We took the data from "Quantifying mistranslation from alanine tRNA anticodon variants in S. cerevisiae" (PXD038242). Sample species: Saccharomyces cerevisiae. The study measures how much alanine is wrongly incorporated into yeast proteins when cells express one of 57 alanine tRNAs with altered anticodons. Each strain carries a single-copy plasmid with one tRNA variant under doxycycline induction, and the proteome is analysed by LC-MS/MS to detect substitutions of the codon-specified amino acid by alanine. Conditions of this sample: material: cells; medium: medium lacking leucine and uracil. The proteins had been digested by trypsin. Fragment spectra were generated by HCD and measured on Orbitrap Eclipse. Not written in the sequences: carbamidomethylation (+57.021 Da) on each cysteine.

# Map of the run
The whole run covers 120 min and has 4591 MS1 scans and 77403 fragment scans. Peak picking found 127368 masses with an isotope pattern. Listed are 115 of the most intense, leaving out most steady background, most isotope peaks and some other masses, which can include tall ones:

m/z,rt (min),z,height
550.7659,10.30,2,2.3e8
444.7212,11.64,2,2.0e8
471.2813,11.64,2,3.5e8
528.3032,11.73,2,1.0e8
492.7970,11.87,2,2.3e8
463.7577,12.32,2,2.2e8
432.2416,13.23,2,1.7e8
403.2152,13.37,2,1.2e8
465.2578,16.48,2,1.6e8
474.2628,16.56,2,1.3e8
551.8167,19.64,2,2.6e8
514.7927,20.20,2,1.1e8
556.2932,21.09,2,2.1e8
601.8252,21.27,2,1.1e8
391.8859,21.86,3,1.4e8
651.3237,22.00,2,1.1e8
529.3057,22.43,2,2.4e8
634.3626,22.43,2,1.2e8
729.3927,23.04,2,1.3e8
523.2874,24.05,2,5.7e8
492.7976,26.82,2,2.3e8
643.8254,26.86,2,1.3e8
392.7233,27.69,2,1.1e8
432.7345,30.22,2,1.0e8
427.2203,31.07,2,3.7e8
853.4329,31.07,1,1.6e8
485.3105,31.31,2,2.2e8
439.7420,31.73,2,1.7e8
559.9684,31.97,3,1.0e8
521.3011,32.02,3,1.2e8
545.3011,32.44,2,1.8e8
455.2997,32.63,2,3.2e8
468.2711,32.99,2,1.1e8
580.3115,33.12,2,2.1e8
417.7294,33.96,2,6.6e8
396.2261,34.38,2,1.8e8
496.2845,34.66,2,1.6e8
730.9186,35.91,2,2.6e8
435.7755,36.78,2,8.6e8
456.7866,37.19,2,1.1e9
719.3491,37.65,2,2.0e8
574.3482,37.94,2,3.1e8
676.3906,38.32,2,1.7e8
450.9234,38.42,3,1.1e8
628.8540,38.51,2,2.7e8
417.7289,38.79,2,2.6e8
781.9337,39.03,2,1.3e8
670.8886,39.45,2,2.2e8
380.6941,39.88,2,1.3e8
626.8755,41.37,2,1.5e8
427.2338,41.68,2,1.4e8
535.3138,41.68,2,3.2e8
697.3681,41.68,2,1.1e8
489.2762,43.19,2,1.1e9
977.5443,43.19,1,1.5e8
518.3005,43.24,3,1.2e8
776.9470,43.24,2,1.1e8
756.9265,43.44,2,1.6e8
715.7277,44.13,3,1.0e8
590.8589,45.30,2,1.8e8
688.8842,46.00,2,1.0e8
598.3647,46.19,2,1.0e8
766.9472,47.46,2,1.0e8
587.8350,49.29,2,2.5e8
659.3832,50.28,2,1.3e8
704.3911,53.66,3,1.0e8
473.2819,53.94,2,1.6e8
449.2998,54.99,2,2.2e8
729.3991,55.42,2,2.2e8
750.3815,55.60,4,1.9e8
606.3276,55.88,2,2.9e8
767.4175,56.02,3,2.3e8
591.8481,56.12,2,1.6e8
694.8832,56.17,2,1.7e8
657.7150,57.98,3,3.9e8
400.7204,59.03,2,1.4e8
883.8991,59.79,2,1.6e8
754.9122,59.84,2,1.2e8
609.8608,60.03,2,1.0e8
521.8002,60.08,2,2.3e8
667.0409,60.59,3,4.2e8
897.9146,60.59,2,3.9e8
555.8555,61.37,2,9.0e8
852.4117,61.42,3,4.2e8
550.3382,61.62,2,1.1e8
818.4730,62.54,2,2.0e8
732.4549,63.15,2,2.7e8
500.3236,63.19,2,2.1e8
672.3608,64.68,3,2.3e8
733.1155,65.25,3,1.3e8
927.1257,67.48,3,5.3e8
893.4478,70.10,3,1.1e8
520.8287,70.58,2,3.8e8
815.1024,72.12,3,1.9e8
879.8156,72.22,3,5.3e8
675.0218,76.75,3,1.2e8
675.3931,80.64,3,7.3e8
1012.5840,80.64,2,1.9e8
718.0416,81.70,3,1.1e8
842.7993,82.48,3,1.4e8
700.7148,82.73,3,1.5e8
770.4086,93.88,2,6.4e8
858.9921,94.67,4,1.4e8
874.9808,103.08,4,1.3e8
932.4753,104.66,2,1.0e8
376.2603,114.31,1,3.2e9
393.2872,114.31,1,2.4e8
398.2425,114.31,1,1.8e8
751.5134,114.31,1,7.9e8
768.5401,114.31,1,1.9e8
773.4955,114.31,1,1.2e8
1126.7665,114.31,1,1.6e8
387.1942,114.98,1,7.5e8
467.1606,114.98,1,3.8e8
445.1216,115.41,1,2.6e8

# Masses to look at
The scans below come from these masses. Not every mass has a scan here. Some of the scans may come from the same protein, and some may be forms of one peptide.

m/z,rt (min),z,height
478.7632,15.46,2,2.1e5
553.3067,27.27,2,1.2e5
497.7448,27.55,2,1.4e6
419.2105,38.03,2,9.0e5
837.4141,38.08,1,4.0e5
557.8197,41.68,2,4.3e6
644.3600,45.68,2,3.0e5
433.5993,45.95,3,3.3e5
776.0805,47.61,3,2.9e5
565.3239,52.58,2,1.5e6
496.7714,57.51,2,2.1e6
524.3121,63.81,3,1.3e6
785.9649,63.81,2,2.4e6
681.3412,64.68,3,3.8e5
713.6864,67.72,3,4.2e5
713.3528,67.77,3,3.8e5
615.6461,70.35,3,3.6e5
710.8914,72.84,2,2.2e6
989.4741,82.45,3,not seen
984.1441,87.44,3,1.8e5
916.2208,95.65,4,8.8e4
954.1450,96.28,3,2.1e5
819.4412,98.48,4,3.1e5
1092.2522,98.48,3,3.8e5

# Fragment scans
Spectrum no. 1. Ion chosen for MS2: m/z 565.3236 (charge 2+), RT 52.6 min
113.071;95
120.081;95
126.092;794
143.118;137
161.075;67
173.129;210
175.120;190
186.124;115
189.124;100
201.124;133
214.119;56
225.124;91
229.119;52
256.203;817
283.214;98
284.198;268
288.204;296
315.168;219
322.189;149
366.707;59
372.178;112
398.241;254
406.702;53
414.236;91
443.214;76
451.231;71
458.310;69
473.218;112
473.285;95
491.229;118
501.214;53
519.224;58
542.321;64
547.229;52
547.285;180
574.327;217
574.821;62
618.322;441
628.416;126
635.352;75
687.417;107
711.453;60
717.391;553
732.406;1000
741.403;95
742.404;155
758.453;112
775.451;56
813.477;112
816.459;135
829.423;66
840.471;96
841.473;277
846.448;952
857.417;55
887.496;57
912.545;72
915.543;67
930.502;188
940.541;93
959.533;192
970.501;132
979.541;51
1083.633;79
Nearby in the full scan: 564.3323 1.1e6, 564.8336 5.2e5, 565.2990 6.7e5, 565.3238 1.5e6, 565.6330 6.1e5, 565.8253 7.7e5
Annotated peaks: y1 = 175.120; y2 = 322.189; y3 = 451.231; y5 = 635.352; y6 = 732.406; y6++ = 366.707; y7 = 846.448; y8 = 959.533; b2 = 284.198; b3 = 398.241; y4-NH3 = 547.285; y5-NH3 = 618.322; y7-NH3 = 829.423; a1 = 143.118; a2 = 256.203; imm. F = 120.081; imm. K(ac)-NH3 = 126.092
Putative IDs:
  K[+42.0106]LNPALEFR 99%

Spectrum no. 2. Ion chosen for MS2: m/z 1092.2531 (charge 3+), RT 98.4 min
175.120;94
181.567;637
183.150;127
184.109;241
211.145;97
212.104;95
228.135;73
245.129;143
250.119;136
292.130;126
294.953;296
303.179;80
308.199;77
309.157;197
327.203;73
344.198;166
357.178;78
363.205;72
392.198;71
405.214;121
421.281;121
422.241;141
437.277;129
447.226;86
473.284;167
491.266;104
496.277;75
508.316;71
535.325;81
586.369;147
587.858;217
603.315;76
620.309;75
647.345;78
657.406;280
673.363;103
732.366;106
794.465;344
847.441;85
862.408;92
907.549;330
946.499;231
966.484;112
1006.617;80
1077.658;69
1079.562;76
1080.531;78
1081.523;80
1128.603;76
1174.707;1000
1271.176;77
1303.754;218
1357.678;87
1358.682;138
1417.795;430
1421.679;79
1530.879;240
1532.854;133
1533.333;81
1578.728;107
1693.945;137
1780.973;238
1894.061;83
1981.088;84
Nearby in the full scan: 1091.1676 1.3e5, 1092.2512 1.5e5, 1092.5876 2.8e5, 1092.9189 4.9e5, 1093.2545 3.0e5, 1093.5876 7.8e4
Annotated peaks: y1 = 175.120; y2 = 303.179; y3 = 473.284; y4 = 586.369; y5 = 657.406; y6 = 794.465; y7 = 907.549; y8 = 1006.617; y9 = 1077.658; y10 = 1174.707; y10++ = 587.858; y11 = 1303.754; y12 = 1417.795; y13 = 1530.879; y14 = 1693.945; y15 = 1780.973; y16 = 1894.061; y17 = 1981.088; b2 = 212.104; b3 = 309.157; b4 = 422.241; b5 = 535.325; b10 = 1080.531; b3-NH3 = 292.130; b4-NH3 = 405.214; b6-NH3 = 647.345; a2 = 184.109; PI-CO internal = 183.150; PI internal = 211.145; LN internal = 228.135; PPI internal = 308.199; LNE internal = 357.178; PPIL internal = 421.281
Putative IDs:
  NPPILEATEDLTSLSYLNEPAVLHAIK[+42.0106]QR 99%

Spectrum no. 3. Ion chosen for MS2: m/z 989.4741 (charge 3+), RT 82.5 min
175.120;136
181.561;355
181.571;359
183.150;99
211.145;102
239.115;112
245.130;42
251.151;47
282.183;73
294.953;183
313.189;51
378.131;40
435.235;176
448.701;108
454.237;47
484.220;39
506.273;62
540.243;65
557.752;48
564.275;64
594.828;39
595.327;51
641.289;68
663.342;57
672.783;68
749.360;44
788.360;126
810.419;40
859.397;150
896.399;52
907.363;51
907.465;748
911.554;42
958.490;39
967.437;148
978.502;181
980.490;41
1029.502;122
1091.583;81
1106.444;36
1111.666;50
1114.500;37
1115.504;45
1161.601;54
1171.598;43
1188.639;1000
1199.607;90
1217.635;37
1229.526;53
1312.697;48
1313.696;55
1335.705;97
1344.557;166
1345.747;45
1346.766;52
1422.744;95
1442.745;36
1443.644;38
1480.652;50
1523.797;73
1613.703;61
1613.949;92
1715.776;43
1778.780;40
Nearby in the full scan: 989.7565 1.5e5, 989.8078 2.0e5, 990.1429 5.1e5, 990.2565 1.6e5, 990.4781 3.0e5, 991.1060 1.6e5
Annotated peaks: y1 = 175.120; y5 = 564.275; y6 = 663.342; y7 = 810.419; y8 = 907.465; y8++ = 454.237; y9 = 978.502; y10 = 1091.583; y11 = 1188.639; y11++ = 594.828; y12 = 1335.705; y13 = 1422.744; y14 = 1523.797; b2 = 239.115; b4 = 435.235; b5 = 506.273; b7 = 749.360; b8 = 896.399; b8++ = 448.701; b9 = 967.437; b9++ = 484.220; b10 = 1114.500; b10++ = 557.752; b11 = 1229.526; b12 = 1344.557; b12++ = 672.783; b16 = 1778.780; b15-H2O = 1613.703; PL-CO internal = 183.150; PL internal = 211.145; FP internal = 245.130; PLA internal = 282.183; FDD internal = 378.131; y11++ iso1 = 595.327; b10 iso1 = 1115.504
Putative IDs:
  HTPVADQM[+15.9949]AFDDVTSFPLAPFVSQSSR 99%

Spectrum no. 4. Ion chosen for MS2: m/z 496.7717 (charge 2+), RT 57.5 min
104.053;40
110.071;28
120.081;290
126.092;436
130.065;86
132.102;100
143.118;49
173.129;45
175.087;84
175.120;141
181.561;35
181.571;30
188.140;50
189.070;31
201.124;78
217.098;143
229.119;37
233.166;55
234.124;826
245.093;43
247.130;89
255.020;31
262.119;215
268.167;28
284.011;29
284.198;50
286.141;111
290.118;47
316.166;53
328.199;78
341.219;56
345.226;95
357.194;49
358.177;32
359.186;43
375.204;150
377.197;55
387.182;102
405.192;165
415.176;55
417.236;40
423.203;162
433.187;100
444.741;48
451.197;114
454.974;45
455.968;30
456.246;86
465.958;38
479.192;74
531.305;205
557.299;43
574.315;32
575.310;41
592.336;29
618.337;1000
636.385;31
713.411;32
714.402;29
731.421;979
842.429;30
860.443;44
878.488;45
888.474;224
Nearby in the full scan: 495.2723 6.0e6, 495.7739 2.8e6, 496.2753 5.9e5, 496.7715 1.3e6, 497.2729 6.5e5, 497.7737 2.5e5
Annotated peaks: y1 = 175.120; y2 = 345.226; y3 = 531.305; y4 = 618.337; y5 = 731.421; y6 = 878.488; b2 = 262.119; b3 = 375.204; y2-NH3 = 328.199; y5-H2O = 713.411; y5-NH3 = 714.402; b2-NH3 = 245.093; b3-H2O = 357.194; b3-NH3 = 358.177; a2 = 234.124; LS-CO internal = 173.129; LS internal = 201.124; imm. F = 120.081; imm. K(ac)-NH3 = 126.092; imm. K(ac) = 143.118
Putative IDs:
  NFLSWK[+42.0106]R 99%

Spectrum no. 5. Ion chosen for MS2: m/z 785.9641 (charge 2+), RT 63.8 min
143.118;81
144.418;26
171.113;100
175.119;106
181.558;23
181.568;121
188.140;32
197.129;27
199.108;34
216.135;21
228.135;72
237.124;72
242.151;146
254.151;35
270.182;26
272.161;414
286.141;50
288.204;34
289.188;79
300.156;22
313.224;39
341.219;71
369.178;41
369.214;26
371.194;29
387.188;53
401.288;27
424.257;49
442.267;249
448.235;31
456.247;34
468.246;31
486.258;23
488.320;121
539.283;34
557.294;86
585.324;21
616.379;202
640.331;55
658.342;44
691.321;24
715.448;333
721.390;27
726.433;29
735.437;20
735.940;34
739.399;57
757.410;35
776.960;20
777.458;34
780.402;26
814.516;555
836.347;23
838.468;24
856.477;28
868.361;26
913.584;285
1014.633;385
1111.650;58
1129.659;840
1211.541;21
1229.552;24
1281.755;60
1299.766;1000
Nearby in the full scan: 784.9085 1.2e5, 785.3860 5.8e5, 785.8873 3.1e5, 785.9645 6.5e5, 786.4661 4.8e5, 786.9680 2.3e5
Annotated peaks: y1 = 175.119; y2 = 288.204; y3 = 401.288; y4 = 488.320; y5 = 616.379; y6 = 715.448; y7 = 814.516; y8 = 913.584; y9 = 1014.633; y10 = 1129.659; y11 = 1299.766; y12++ = 735.437; b2 = 272.161; b3 = 442.267; b4 = 557.294; b5 = 658.342; b6 = 757.410; b7 = 856.477; y10-H2O = 1111.650; y11-H2O = 1281.755; y12-H2O++ = 726.433; b2-H2O = 254.151; b3-H2O = 424.257; b4-H2O = 539.283; b5-H2O = 640.331; b6-H2O = 739.399; b7-H2O = 838.468; precursor-H2O++ = 776.960; VQ internal = 228.135; K[+42.0106]D internal = 286.141; K[+42.0106]K[+42.0106]-CO internal = 313.224; K[+42.0106]K[+42.0106] internal = 341.219; K[+42.0106]DT-H2O internal = 369.178; K[+42.0106]DT internal = 387.188; K[+42.0106]K[+42.0106]D internal = 456.247; K[+42.0106]DTV internal = 486.258; imm. K(ac) = 143.118; y12++ iso1 = 735.940; precursor-H2O++ iso1 = 777.458
Putative IDs:
  TK[+42.0106]K[+42.0106]DTVVVQSLIR 90%

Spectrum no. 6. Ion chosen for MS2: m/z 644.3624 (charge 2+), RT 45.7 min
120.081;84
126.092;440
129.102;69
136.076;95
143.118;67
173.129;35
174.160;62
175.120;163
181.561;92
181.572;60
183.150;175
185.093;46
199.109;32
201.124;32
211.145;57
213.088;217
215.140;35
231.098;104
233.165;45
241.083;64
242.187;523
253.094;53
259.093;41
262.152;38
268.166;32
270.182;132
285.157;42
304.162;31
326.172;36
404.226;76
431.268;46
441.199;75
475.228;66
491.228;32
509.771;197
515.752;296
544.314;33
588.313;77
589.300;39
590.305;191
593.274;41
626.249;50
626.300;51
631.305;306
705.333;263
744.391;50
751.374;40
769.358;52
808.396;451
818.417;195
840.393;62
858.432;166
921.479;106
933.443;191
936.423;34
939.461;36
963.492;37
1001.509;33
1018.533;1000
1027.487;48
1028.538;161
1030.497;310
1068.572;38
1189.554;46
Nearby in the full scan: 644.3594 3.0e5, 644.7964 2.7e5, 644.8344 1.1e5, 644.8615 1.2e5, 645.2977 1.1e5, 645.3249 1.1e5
Annotated peaks: y1 = 175.120; y2 = 304.162; y4 = 475.228; y5 = 588.313; y6 = 751.374; y7 = 808.396; y8 = 921.479; y9 = 1018.533; y9++ = 509.771; b2 = 270.182; y9-NH3 = 1001.509; a1 = 143.118; a2 = 242.187; PIG internal = 268.166; IGN internal = 285.157; PIGYI internal = 544.314; imm. K(ac)-NH3 = 126.092; imm. Y = 136.076
Putative IDs:
  K[+42.0106]VPIGYIGNER 95%
Probable co-eluting peptide: EEPDIDWSAAR, charge 2, m/z 644.80; its peaks: b2 = 259.093; y4 = 404.226; y5 = 590.305; y6 = 705.333; y7 = 818.417; y8 = 933.443; y9 = 1030.497

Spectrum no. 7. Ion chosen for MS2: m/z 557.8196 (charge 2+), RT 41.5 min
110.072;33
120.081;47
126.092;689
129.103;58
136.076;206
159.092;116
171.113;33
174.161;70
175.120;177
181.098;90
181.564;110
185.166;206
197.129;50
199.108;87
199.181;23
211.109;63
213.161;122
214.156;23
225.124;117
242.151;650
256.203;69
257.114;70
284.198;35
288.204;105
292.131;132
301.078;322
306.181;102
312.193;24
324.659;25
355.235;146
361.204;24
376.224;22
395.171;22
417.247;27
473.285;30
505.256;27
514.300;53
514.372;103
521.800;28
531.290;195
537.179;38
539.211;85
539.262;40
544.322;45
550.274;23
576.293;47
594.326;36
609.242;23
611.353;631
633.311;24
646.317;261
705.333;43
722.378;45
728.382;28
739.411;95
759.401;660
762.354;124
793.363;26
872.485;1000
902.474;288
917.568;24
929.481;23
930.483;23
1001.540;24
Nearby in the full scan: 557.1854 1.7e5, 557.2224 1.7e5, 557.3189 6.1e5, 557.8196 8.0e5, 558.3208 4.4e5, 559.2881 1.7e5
Annotated peaks: y1 = 175.120; y3 = 417.247; y4 = 514.300; y5 = 611.353; y5++ = 306.181; y6 = 739.411; y7 = 902.474; y8 = 1001.540; b2 = 213.161; b3 = 376.224; y5-NH3 = 594.326; y6-H2O++ = 361.204; a2 = 185.166; imm. Y = 136.076
Putative IDs:
  LVYQPPIER 99%

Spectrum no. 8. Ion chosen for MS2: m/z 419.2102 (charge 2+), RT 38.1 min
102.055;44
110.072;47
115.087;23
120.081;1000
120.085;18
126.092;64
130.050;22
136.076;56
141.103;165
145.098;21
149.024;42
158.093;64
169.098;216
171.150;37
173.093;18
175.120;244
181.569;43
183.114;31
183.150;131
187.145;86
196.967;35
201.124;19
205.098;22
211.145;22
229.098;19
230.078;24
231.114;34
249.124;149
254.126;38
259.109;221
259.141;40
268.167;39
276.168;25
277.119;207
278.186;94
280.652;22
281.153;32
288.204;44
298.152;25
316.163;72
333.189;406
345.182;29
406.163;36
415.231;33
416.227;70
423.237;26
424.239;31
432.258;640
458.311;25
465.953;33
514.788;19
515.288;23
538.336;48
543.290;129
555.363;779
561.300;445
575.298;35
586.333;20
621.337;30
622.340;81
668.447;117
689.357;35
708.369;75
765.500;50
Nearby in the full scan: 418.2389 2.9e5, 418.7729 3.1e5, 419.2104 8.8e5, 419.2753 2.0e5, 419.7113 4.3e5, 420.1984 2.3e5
Annotated peaks: y1 = 175.120; y2 = 276.168; y3 = 333.189; y4 = 432.258; y5 = 561.300; y5++ = 281.153; y6 = 708.369; b1 = 130.050; b2 = 277.119; b3 = 406.163; y1-NH3 = 158.093; y2-NH3 = 259.141; y3-NH3 = 316.163; y4-NH3 = 415.231; y5-H2O = 543.290; b2-H2O = 259.109; a1 = 102.055; a2 = 249.124; imm. F = 120.081
Putative IDs:
  [+42.0106]-SFEVGTR 99%

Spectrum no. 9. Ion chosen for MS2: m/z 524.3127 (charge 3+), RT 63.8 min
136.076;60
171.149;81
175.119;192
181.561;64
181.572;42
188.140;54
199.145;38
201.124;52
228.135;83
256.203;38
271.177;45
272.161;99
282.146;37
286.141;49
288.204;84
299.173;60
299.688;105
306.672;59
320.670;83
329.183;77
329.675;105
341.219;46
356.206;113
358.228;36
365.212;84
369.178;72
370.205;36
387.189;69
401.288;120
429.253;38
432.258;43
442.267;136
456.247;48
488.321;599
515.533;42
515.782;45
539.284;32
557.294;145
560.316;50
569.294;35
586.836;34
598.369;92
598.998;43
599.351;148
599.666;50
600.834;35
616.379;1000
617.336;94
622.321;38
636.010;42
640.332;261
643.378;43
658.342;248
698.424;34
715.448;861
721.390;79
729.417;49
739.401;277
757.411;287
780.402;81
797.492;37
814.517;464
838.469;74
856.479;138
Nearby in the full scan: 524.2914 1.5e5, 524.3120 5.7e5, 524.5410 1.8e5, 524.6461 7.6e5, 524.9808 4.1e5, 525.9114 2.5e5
The same neutral mass as scan 5, at another charge and at about the same time. Shared peaks include scan 5's b7, y1, y2, y3, y4, y5, y6 and y7.
Annotated peaks: y1 = 175.119; y2 = 288.204; y3 = 401.288; y4 = 488.321; y5 = 616.379; y6 = 715.448; y6++ = 358.228; y7 = 814.517; b2 = 272.161; b3 = 442.267; b4 = 557.294; b5 = 658.342; b5++ = 329.675; b6 = 757.411; b7 = 856.479; y2-NH3 = 271.177; y5-H2O = 598.369; y5-NH3 = 599.351; y5-H2O++ = 299.688; y6-NH3 = 698.424; y7-NH3 = 797.492; b4-H2O = 539.284; b5-H2O = 640.332; b5-H2O++ = 320.670; b6-H2O = 739.401; b6-H2O++ = 370.205; b7-H2O = 838.469; a6 = 729.417; VV-CO internal = 171.149; VV internal = 199.145; TV internal = 201.124; VQ internal = 228.135; K[+42.0106]D internal = 286.141; QSL internal = 329.183; K[+42.0106]K[+42.0106] internal = 341.219; K[+42.0106]DT-H2O internal = 369.178; K[+42.0106]DT internal = 387.189; K[+42.0106]K[+42.0106]D internal = 456.247
Putative IDs:
  TK[+42.0106]K[+42.0106]DTVVVQSLIR 65%
  [+42.0106]-TKK[+42.0106]DTVVVQSLIR 10%
Too few site-determining ions to place the modification firmly.

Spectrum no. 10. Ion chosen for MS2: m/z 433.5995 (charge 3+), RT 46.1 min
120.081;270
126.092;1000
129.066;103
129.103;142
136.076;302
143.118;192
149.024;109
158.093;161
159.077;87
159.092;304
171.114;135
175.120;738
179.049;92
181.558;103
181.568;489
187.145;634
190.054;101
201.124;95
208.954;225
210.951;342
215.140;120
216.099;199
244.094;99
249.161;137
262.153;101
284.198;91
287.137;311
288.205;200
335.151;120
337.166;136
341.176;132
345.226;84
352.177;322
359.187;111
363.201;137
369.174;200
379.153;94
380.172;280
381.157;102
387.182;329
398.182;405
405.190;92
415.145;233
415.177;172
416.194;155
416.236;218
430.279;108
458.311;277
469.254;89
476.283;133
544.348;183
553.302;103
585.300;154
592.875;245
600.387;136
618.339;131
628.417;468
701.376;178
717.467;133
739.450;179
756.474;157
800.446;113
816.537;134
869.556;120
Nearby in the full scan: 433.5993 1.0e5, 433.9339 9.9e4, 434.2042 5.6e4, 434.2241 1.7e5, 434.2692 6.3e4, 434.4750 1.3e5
Annotated peaks: y1 = 175.120; y2 = 288.205; y3 = 458.311; y4 = 628.417; y5 = 756.474; y6 = 869.556; b2 = 215.140; y1-NH3 = 158.093; y5-NH3 = 739.450; a2 = 187.145; imm. K(ac)-NH3 = 126.092; imm. K(ac) = 143.118
Putative IDs:
  TITNLQK[+42.0106]K[+42.0106]IR 90%

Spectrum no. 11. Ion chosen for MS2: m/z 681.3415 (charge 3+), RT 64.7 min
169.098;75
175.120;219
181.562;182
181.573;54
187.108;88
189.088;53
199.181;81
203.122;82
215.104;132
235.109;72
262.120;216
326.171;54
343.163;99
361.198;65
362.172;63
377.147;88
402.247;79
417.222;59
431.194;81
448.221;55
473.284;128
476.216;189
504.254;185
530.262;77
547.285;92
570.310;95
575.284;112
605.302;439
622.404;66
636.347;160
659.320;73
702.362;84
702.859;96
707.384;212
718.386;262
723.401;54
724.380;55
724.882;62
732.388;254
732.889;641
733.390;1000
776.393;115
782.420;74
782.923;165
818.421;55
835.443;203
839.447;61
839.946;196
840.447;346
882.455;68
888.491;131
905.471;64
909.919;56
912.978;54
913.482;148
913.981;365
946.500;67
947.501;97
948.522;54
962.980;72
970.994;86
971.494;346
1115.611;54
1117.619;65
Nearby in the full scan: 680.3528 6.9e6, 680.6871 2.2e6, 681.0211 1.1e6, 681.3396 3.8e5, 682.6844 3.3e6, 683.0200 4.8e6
Annotated peaks: y1 = 175.120; y3 = 402.247; y4 = 473.284; y5 = 636.347; y6 = 707.384; y7 = 835.443; y8 = 948.522; b2 = 215.104; b3 = 343.163; y7-NH3 = 818.421; a2 = 187.108
Putative IDs:
  VDQLYTQDMIQAYAGK[+42.0106]R 99%

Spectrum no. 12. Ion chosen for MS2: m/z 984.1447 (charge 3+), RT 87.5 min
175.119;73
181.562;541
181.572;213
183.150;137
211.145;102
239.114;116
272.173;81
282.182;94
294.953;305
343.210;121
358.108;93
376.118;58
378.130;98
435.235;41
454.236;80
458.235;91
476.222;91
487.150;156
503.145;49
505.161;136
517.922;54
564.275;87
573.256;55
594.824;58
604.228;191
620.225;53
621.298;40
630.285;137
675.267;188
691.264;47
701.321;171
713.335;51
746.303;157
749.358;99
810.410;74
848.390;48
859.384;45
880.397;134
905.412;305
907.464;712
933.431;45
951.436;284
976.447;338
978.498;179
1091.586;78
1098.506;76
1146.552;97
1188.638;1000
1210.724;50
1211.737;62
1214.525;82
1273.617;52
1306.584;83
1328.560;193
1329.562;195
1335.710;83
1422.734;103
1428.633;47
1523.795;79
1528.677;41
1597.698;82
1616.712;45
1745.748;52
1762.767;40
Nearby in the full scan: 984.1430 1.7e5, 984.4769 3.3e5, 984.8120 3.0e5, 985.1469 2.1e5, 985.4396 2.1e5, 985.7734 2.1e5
Relative to scan 3, this peptide measures about 15.99 Da lighter. The peaks in common include that scan's y8++, y9, y10, y11, y11++, y12, y13 and y14. Shifted by that mass, divided by the ion's charge: that scan's b8 to 880.397, b9 to 951.436, b9++ to 476.222, b10 to 1098.506, b12 to 1328.560.
Annotated peaks: y1 = 175.119; y5 = 564.275; y7 = 810.410; y8 = 907.464; y8++ = 454.236; y9 = 978.498; y10 = 1091.586; y11 = 1188.638; y11++ = 594.824; y12 = 1335.710; y13 = 1422.734; y14 = 1523.795; b2 = 239.114; b4 = 435.235; b6 = 621.298; b7 = 749.358; b8 = 880.397; b9 = 951.436; b9++ = 476.222; b10 = 1098.506; b12 = 1328.560; b14 = 1528.677; b16 = 1762.767; b9-H2O = 933.431; b15-H2O = 1597.698; b16-NH3 = 1745.748; PL-CO internal = 183.150; PL internal = 211.145; PLA internal = 282.182; FDD internal = 378.130; b12 iso1 = 1329.562
Putative IDs:
  HTPVADQMAFDDVTSFPLAPFVSQSSR 99%

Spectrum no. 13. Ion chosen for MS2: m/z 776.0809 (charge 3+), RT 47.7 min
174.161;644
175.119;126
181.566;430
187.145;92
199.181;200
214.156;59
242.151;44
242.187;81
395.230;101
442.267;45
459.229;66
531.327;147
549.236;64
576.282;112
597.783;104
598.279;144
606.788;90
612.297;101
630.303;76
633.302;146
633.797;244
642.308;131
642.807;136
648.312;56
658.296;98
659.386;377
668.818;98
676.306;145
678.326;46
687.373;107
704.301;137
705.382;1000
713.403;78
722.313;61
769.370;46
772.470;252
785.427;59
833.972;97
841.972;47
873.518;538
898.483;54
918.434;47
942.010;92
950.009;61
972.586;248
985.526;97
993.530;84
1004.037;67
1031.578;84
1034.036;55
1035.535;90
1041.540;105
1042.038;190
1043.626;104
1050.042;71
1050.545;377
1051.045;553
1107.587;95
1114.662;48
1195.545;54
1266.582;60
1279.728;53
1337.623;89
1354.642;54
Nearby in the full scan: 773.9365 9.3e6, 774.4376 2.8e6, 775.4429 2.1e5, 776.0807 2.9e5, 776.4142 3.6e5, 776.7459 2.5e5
Annotated peaks: y1 = 175.119; y4 = 531.327; y5 = 659.386; y6 = 772.470; y7 = 873.518; y8 = 972.586; y9 = 1043.626; y10 = 1114.662; b2 = 242.151; b9++ = 606.788; b10++ = 642.308; b11 = 1354.642; y17-H2O++ = 1034.036; b3-NH3 = 395.230; b7-NH3 = 918.434; b7-H2O++ = 459.229; b9-NH3 = 1195.545; b9-H2O++ = 597.783; b9-NH3++ = 598.279; b10-NH3 = 1266.582; b10-H2O++ = 633.302; b10-NH3++ = 633.797; b11-NH3 = 1337.623; b11-H2O++ = 668.818; b13-NH3++ = 769.370; a2 = 214.156; VTIQ internal = 442.267; b10++ iso1 = 642.807
Putative IDs:
  QLK[+42.0106]QEHEYNAAVTIQSK[+42.0106]VR 85%

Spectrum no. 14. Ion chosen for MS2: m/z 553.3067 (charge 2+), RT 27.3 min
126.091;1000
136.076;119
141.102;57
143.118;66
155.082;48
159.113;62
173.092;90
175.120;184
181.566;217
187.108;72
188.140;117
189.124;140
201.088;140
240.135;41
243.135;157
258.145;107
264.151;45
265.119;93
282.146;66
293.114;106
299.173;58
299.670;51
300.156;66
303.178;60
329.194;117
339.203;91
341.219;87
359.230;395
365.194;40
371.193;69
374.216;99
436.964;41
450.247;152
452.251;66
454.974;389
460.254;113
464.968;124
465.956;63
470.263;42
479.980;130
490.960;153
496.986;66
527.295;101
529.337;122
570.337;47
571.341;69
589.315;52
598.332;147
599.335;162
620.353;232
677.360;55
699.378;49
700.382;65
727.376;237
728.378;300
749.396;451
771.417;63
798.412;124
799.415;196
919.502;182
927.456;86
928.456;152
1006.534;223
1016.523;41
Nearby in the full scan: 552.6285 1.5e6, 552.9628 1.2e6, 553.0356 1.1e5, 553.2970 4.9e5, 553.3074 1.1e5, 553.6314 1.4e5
Annotated peaks: y1 = 175.120; y2 = 303.178; y3 = 450.247; y4 = 620.353; y5 = 749.396; y6 = 919.502; y6++ = 460.254; y7 = 1006.534; b2 = 187.108; b3-H2O = 339.203; a2 = 159.113; K[+42.0106]EK[+42.0106]-H2O internal = 452.251; K[+42.0106]EK[+42.0106] internal = 470.263; imm. K(ac)-NH3 = 126.091; imm. K(ac) = 143.118
Putative IDs:
  VSK[+42.0106]EK[+42.0106]FQR 90%

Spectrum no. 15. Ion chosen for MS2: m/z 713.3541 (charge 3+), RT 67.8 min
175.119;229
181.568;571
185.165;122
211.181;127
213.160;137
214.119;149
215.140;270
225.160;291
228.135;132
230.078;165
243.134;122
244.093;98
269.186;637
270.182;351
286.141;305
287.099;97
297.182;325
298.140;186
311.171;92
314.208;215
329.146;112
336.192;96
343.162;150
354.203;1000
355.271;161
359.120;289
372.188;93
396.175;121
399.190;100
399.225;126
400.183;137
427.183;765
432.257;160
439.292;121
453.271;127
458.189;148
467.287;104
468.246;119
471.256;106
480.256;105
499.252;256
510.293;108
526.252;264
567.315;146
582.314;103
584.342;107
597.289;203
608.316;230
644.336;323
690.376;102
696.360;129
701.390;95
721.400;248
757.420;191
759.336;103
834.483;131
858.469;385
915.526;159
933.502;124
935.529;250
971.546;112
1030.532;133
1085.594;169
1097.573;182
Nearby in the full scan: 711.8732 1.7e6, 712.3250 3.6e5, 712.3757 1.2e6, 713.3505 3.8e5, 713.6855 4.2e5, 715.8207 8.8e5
Annotated peaks: y1 = 175.119; y4 = 480.256; y5 = 608.316; y6 = 721.400; y7 = 834.483; y8 = 935.529; b2 = 214.119; b3 = 329.146; b4 = 458.189; b6 = 759.336
Putative IDs:
  VNDEMK[+42.0106]VNCATLLQAAYR 90%

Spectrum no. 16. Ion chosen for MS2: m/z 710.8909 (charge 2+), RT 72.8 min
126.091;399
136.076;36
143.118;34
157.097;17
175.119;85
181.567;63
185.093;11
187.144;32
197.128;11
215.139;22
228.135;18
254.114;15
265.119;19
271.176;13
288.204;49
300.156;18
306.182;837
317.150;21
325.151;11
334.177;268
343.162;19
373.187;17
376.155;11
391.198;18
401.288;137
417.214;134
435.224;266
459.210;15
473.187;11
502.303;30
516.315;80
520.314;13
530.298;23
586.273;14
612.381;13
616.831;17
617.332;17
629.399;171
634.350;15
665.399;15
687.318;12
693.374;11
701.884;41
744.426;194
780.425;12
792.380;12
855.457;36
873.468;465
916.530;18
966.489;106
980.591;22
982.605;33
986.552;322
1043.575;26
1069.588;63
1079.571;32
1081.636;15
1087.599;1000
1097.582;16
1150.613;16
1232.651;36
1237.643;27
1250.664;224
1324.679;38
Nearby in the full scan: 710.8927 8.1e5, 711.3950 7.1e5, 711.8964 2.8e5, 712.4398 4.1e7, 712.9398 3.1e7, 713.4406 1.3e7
Annotated peaks: y1 = 175.119; y2 = 288.204; y3 = 401.288; y4 = 516.315; y5 = 629.399; y6 = 744.426; y7 = 873.468; y8 = 986.552; y9 = 1087.599; y10 = 1250.664; b2 = 334.177; b3 = 435.224; b6 = 792.380; y2-NH3 = 271.176; y7-H2O = 855.457; y9-H2O = 1069.588; y10-H2O = 1232.651; y10-H2O++ = 616.831; b2-NH3 = 317.150; b3-H2O = 417.214; b4-H2O = 530.298; a1 = 143.118; a2 = 306.182; precursor-H2O++ = 701.884; TI-CO internal = 187.144; TI-H2O internal = 197.128; TI internal = 215.139; YT internal = 265.119; TIED internal = 459.210; EDID internal = 473.187; imm. K(ac)-NH3 = 126.091; imm. Y = 136.076; y10-H2O++ iso1 = 617.332
Putative IDs:
  K[+42.0106]YTIEDIDILR 99%

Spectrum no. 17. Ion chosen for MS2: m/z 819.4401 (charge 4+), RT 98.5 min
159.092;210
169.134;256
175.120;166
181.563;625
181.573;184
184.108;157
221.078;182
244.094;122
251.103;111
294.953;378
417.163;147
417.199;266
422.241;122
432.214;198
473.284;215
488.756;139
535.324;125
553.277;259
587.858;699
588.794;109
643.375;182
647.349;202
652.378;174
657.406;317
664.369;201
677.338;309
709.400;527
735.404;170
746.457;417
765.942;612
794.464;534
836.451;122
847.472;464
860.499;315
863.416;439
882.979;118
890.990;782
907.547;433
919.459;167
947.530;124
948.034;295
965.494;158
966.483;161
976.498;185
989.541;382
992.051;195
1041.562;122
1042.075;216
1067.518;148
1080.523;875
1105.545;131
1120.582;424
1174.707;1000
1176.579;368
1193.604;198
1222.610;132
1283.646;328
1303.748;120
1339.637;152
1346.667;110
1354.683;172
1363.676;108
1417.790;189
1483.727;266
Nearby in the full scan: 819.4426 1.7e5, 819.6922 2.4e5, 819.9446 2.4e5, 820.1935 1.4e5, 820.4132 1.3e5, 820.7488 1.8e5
The same neutral mass as scan 2, at another charge and at about the same time. Recurring here: scan 2's y3, y5, y6, y7, y10, y10++, y11 and y12.
Annotated peaks: y1 = 175.120; y3 = 473.284; y5 = 657.406; y6 = 794.464; y7 = 907.547; y10 = 1174.707; y10++ = 587.858; y11 = 1303.748; y11++ = 652.378; y12 = 1417.790; y12++ = 709.400; y13++ = 765.942; y14++ = 847.472; y15++ = 890.990; y16++ = 947.530; y18++ = 1041.562; y26+++ = 989.541; b4 = 422.241; b5 = 535.324; b6 = 664.369; b7 = 735.404; b8 = 836.451; b9 = 965.494; b10 = 1080.523; b11 = 1193.604; y11-H2O++ = 643.375; b11-NH3 = 1176.579; b13-H2O = 1363.676; a2 = 184.108; NE internal = 244.094; SY internal = 251.103; ATED internal = 417.163; DLTS internal = 417.199
Putative IDs:
  NPPILEATEDLTSLSYLNEPAVLHAIK[+42.0106]QR 98%
Probable co-eluting peptide: HQLPSNWIEAYMENPFTLIR, charge 3, m/z 820.41; its peaks: b6 = 677.338; y6 = 746.457; y7 = 860.499; b7 = 863.416; b8 = 976.498; b9 = 1105.545; y9 = 1120.582; y10 = 1283.646; b11 = 1339.637; y11 = 1354.683; y12 = 1483.727

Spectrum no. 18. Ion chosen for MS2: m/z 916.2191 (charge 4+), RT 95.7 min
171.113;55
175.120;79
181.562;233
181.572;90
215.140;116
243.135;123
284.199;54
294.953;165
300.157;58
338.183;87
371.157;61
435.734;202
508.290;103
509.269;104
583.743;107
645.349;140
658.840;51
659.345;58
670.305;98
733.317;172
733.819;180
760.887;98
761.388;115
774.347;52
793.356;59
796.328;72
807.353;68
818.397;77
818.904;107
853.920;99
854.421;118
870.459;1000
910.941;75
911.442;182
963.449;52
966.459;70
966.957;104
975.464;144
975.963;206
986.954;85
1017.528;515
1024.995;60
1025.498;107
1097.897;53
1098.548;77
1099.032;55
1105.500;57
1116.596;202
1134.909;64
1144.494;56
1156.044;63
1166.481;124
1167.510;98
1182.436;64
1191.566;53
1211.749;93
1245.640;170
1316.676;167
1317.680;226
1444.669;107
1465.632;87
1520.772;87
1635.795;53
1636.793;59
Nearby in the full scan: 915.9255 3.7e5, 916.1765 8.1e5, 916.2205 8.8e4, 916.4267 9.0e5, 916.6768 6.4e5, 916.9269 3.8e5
Annotated peaks: no ion series assigned
Putative IDs: no reliable match

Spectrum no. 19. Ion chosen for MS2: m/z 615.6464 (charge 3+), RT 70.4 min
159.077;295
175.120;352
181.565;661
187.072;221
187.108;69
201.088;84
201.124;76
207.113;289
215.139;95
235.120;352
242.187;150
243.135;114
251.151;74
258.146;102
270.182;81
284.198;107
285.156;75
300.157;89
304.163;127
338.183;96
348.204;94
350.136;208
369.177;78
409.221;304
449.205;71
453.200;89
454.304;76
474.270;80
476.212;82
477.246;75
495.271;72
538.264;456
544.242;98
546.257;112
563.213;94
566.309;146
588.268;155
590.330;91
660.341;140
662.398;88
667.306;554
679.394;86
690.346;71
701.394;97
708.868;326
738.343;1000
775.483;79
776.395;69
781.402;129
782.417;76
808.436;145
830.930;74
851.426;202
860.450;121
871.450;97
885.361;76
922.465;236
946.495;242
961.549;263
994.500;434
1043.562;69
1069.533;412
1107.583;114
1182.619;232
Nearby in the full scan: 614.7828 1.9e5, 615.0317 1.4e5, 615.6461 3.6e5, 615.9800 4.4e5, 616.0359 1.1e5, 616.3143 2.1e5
Annotated peaks: y1 = 175.120; y2 = 338.183; y3 = 409.221; y4 = 538.264; y5 = 667.306; y6 = 738.343; y7 = 851.426; y8 = 922.465; y9 = 1069.533; y10 = 1182.619; y11++ = 660.341; y12++ = 708.868; b2 = 187.072; b3 = 300.157; b7 = 776.395; b9 = 994.500; b10 = 1107.583; a2 = 159.077; AE internal = 201.088; EL-CO internal = 215.139; PH internal = 235.120; EL internal = 243.135; HL internal = 251.151; PHL internal = 348.204; LEPH internal = 477.246; PHLF internal = 495.271; PHLFA internal = 566.309; PHLFAI internal = 679.394
Putative IDs:
  GELEPHLFAIAEEAYR 99%

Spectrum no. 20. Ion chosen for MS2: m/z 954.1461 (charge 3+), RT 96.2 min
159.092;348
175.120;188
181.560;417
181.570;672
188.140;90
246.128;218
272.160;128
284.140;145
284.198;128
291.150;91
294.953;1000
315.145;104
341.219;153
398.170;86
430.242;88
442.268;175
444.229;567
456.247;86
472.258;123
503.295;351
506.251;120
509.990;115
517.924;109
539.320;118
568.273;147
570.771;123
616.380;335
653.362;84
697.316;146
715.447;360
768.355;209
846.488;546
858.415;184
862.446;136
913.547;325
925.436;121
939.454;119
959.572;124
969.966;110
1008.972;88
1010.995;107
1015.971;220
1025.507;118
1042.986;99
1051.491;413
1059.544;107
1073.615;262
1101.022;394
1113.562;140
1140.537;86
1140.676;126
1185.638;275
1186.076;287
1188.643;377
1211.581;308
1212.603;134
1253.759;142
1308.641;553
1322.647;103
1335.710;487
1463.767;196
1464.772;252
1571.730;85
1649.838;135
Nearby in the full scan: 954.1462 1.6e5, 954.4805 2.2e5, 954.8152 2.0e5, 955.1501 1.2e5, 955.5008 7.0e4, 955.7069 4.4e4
Annotated peaks: y1 = 175.120; y4 = 503.295; y5 = 616.380; y6 = 715.447; y7 = 846.488; y8 = 959.572; y9 = 1073.615; y10 = 1188.643; y11 = 1335.710; y12 = 1463.767; y13 = 1649.838; b3 = 444.229; b8++ = 506.251; b9 = 1140.537; b9++ = 570.771; b10 = 1211.581; a2 = 246.128; PNAD internal = 398.170; LSQL internal = 442.268; PNADK[+42.0106] internal = 568.273; PNADK[+42.0106]E internal = 697.316; imm. W = 159.092; y12 iso1 = 1464.772
Putative IDs:
  CIK[+42.0106]PNADK[+42.0106]EAWQFDNLMVLSQLR 90%

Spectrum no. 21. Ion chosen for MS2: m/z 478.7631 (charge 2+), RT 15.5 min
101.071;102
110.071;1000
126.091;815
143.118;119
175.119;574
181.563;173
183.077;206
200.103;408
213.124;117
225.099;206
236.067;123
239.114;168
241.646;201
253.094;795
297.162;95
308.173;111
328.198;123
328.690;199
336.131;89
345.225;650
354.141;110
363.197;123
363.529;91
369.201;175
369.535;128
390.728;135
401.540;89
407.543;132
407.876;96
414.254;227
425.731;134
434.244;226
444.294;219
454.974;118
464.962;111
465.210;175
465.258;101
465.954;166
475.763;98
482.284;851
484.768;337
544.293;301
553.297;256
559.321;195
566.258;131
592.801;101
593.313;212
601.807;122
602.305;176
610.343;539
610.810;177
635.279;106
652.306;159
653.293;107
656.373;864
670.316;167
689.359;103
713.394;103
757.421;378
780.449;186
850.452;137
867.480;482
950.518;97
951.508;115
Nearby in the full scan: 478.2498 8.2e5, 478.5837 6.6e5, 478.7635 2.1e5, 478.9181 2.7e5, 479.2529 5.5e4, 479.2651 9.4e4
Annotated peaks: y1 = 175.119; y2 = 345.225; y3 = 444.294; y4 = 559.321; y5 = 656.373; y5++ = 328.690; y6 = 757.421; b2 = 200.103; y2-NH3 = 328.198; b2-NH3 = 183.077; imm. Q = 101.071; imm. K(ac)-NH3 = 126.091; imm. K(ac) = 143.118
Putative IDs:
  AQTPDVK[+42.0106]R 99%

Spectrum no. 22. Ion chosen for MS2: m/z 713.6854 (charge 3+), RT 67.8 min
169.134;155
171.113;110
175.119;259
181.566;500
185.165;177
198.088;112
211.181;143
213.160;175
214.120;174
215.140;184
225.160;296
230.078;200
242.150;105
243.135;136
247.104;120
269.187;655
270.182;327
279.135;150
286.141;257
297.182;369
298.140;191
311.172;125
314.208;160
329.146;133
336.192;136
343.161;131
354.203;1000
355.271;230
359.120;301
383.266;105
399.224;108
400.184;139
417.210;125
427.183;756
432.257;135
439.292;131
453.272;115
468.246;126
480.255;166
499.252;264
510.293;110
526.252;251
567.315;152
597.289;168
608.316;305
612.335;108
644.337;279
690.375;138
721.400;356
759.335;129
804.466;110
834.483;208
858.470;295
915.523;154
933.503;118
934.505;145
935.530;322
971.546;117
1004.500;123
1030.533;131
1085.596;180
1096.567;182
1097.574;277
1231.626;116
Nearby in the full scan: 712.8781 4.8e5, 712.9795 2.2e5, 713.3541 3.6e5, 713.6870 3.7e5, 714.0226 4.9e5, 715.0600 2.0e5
Annotated peaks: y1 = 175.119; y4 = 480.255; y5 = 608.316; y6 = 721.400; y7 = 834.483; y8 = 935.530; b2 = 214.120; b3 = 329.146; b6 = 759.335
Putative IDs:
  VNDEMK[+42.0106]VNCATLLQAAYR with an M+1 precursor 85%
  VNDEMK[+42.0106]VN[+0.9840]CATLLQAAYR 15%
Either deamidation, or the instrument picked a heavier isotope.

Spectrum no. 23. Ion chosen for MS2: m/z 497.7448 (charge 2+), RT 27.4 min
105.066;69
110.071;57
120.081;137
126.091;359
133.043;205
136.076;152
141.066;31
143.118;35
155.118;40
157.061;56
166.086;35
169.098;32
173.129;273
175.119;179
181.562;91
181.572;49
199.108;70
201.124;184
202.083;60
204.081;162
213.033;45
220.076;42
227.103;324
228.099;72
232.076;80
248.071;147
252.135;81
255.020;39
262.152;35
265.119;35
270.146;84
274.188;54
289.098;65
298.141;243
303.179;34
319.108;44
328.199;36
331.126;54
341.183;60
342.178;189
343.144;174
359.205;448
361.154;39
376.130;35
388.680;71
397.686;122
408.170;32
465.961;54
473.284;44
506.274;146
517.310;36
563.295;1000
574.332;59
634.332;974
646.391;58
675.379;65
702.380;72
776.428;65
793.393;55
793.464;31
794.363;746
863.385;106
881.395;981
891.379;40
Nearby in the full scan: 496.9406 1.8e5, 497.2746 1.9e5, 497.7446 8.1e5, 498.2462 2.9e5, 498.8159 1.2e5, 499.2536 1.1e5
Annotated peaks: y1 = 175.119; y2 = 262.152; y3 = 359.205; y4 = 506.274; y5 = 563.295; y6 = 634.332; y7 = 794.363; y7++ = 397.686; y8 = 881.395; b2 = 201.124; b3 = 361.154; y3-NH3 = 342.178; y7-H2O++ = 388.680; y8-H2O = 863.385; b3-H2O = 343.144; a2 = 173.129; CA-CO internal = 204.081; SC-CO internal = 220.076; CA internal = 232.076; SC internal = 248.071; CAG internal = 289.098; SCA internal = 319.108; SCAG internal = 376.130; imm. F = 120.081; imm. C(cam) = 133.043
Putative IDs:
  ISCAGFPSR 99%

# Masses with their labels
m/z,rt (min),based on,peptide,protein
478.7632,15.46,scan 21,AQTPDVK[+42.0106]R,IFH1
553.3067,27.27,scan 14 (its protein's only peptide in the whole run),VSK[+42.0106]EK[+42.0106]FQR,FYV7 (rests on one peptide)
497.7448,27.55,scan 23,ISCAGFPSR,MYO2 (or a close relative)
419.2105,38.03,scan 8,[+42.0106]-SFEVGTR,MYO2
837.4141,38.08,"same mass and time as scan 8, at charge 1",[+42.0106]-SFEVGTR,MYO2
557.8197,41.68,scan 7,LVYQPPIER,MYO2
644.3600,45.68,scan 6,K[+42.0106]VPIGYIGNER,IFH1
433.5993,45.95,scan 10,TITNLQK[+42.0106]K[+42.0106]IR,MYO2
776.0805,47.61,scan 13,QLK[+42.0106]QEHEYNAAVTIQSK[+42.0106]VR,MYO2
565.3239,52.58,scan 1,K[+42.0106]LNPALEFR,FDC1
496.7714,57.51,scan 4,NFLSWK[+42.0106]R,MYO2
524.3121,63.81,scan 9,TK[+42.0106]K[+42.0106]DTVVVQSLIR (uncertain),"MYO2, if the peptide is right"
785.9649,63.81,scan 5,TK[+42.0106]K[+42.0106]DTVVVQSLIR,MYO2
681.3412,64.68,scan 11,VDQLYTQDMIQAYAGK[+42.0106]R,MYO2
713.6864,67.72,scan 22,VNDEMK[+42.0106]VNCATLLQAAYR with an M+1 precursor,MYO2
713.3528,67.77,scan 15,VNDEMK[+42.0106]VNCATLLQAAYR,MYO2
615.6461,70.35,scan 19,GELEPHLFAIAEEAYR,MYO2
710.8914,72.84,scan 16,K[+42.0106]YTIEDIDILR,MYO2
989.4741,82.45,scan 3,HTPVADQM[+15.9949]AFDDVTSFPLAPFVSQSSR,FDC1
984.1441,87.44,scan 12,HTPVADQMAFDDVTSFPLAPFVSQSSR,FDC1
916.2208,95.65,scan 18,not assigned,-
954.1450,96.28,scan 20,CIK[+42.0106]PNADK[+42.0106]EAWQFDNLMVLSQLR,MYO2
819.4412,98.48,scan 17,NPPILEATEDLTSLSYLNEPAVLHAIK[+42.0106]QR,MYO2
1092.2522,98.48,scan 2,NPPILEATEDLTSLSYLNEPAVLHAIK[+42.0106]QR,MYO2

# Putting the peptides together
- Scans 1, 3 and 12: 2 peptides of Ferulic acid decarboxylase 1 (FDC1, Q03034). These scans cover residues 3-11 and 425-451 of its 503 residues.
- Scans 2, 4, 5, 7, 8, 10, 11, 13, 15, 16, 17, 19, 20, 22 and 23: 13 peptides of Myosin-2 (MYO2, P19524). These scans cover residues 2-8, 65-93, 116-132, 134-149, 258-266, 668-690, 700-708, 827-844, 858-867, 874-892, 903-915, 1403-1409 and 1450-1460 of its 1574 residues. 1 of the peptides could also come from a close relative. Scan 9 may belong here too.
- Scans 6 and 21: 2 peptides of Protein IFH1 (IFH1, P39520). These scans cover residues 755-762 and 849-859 of its 1085 residues.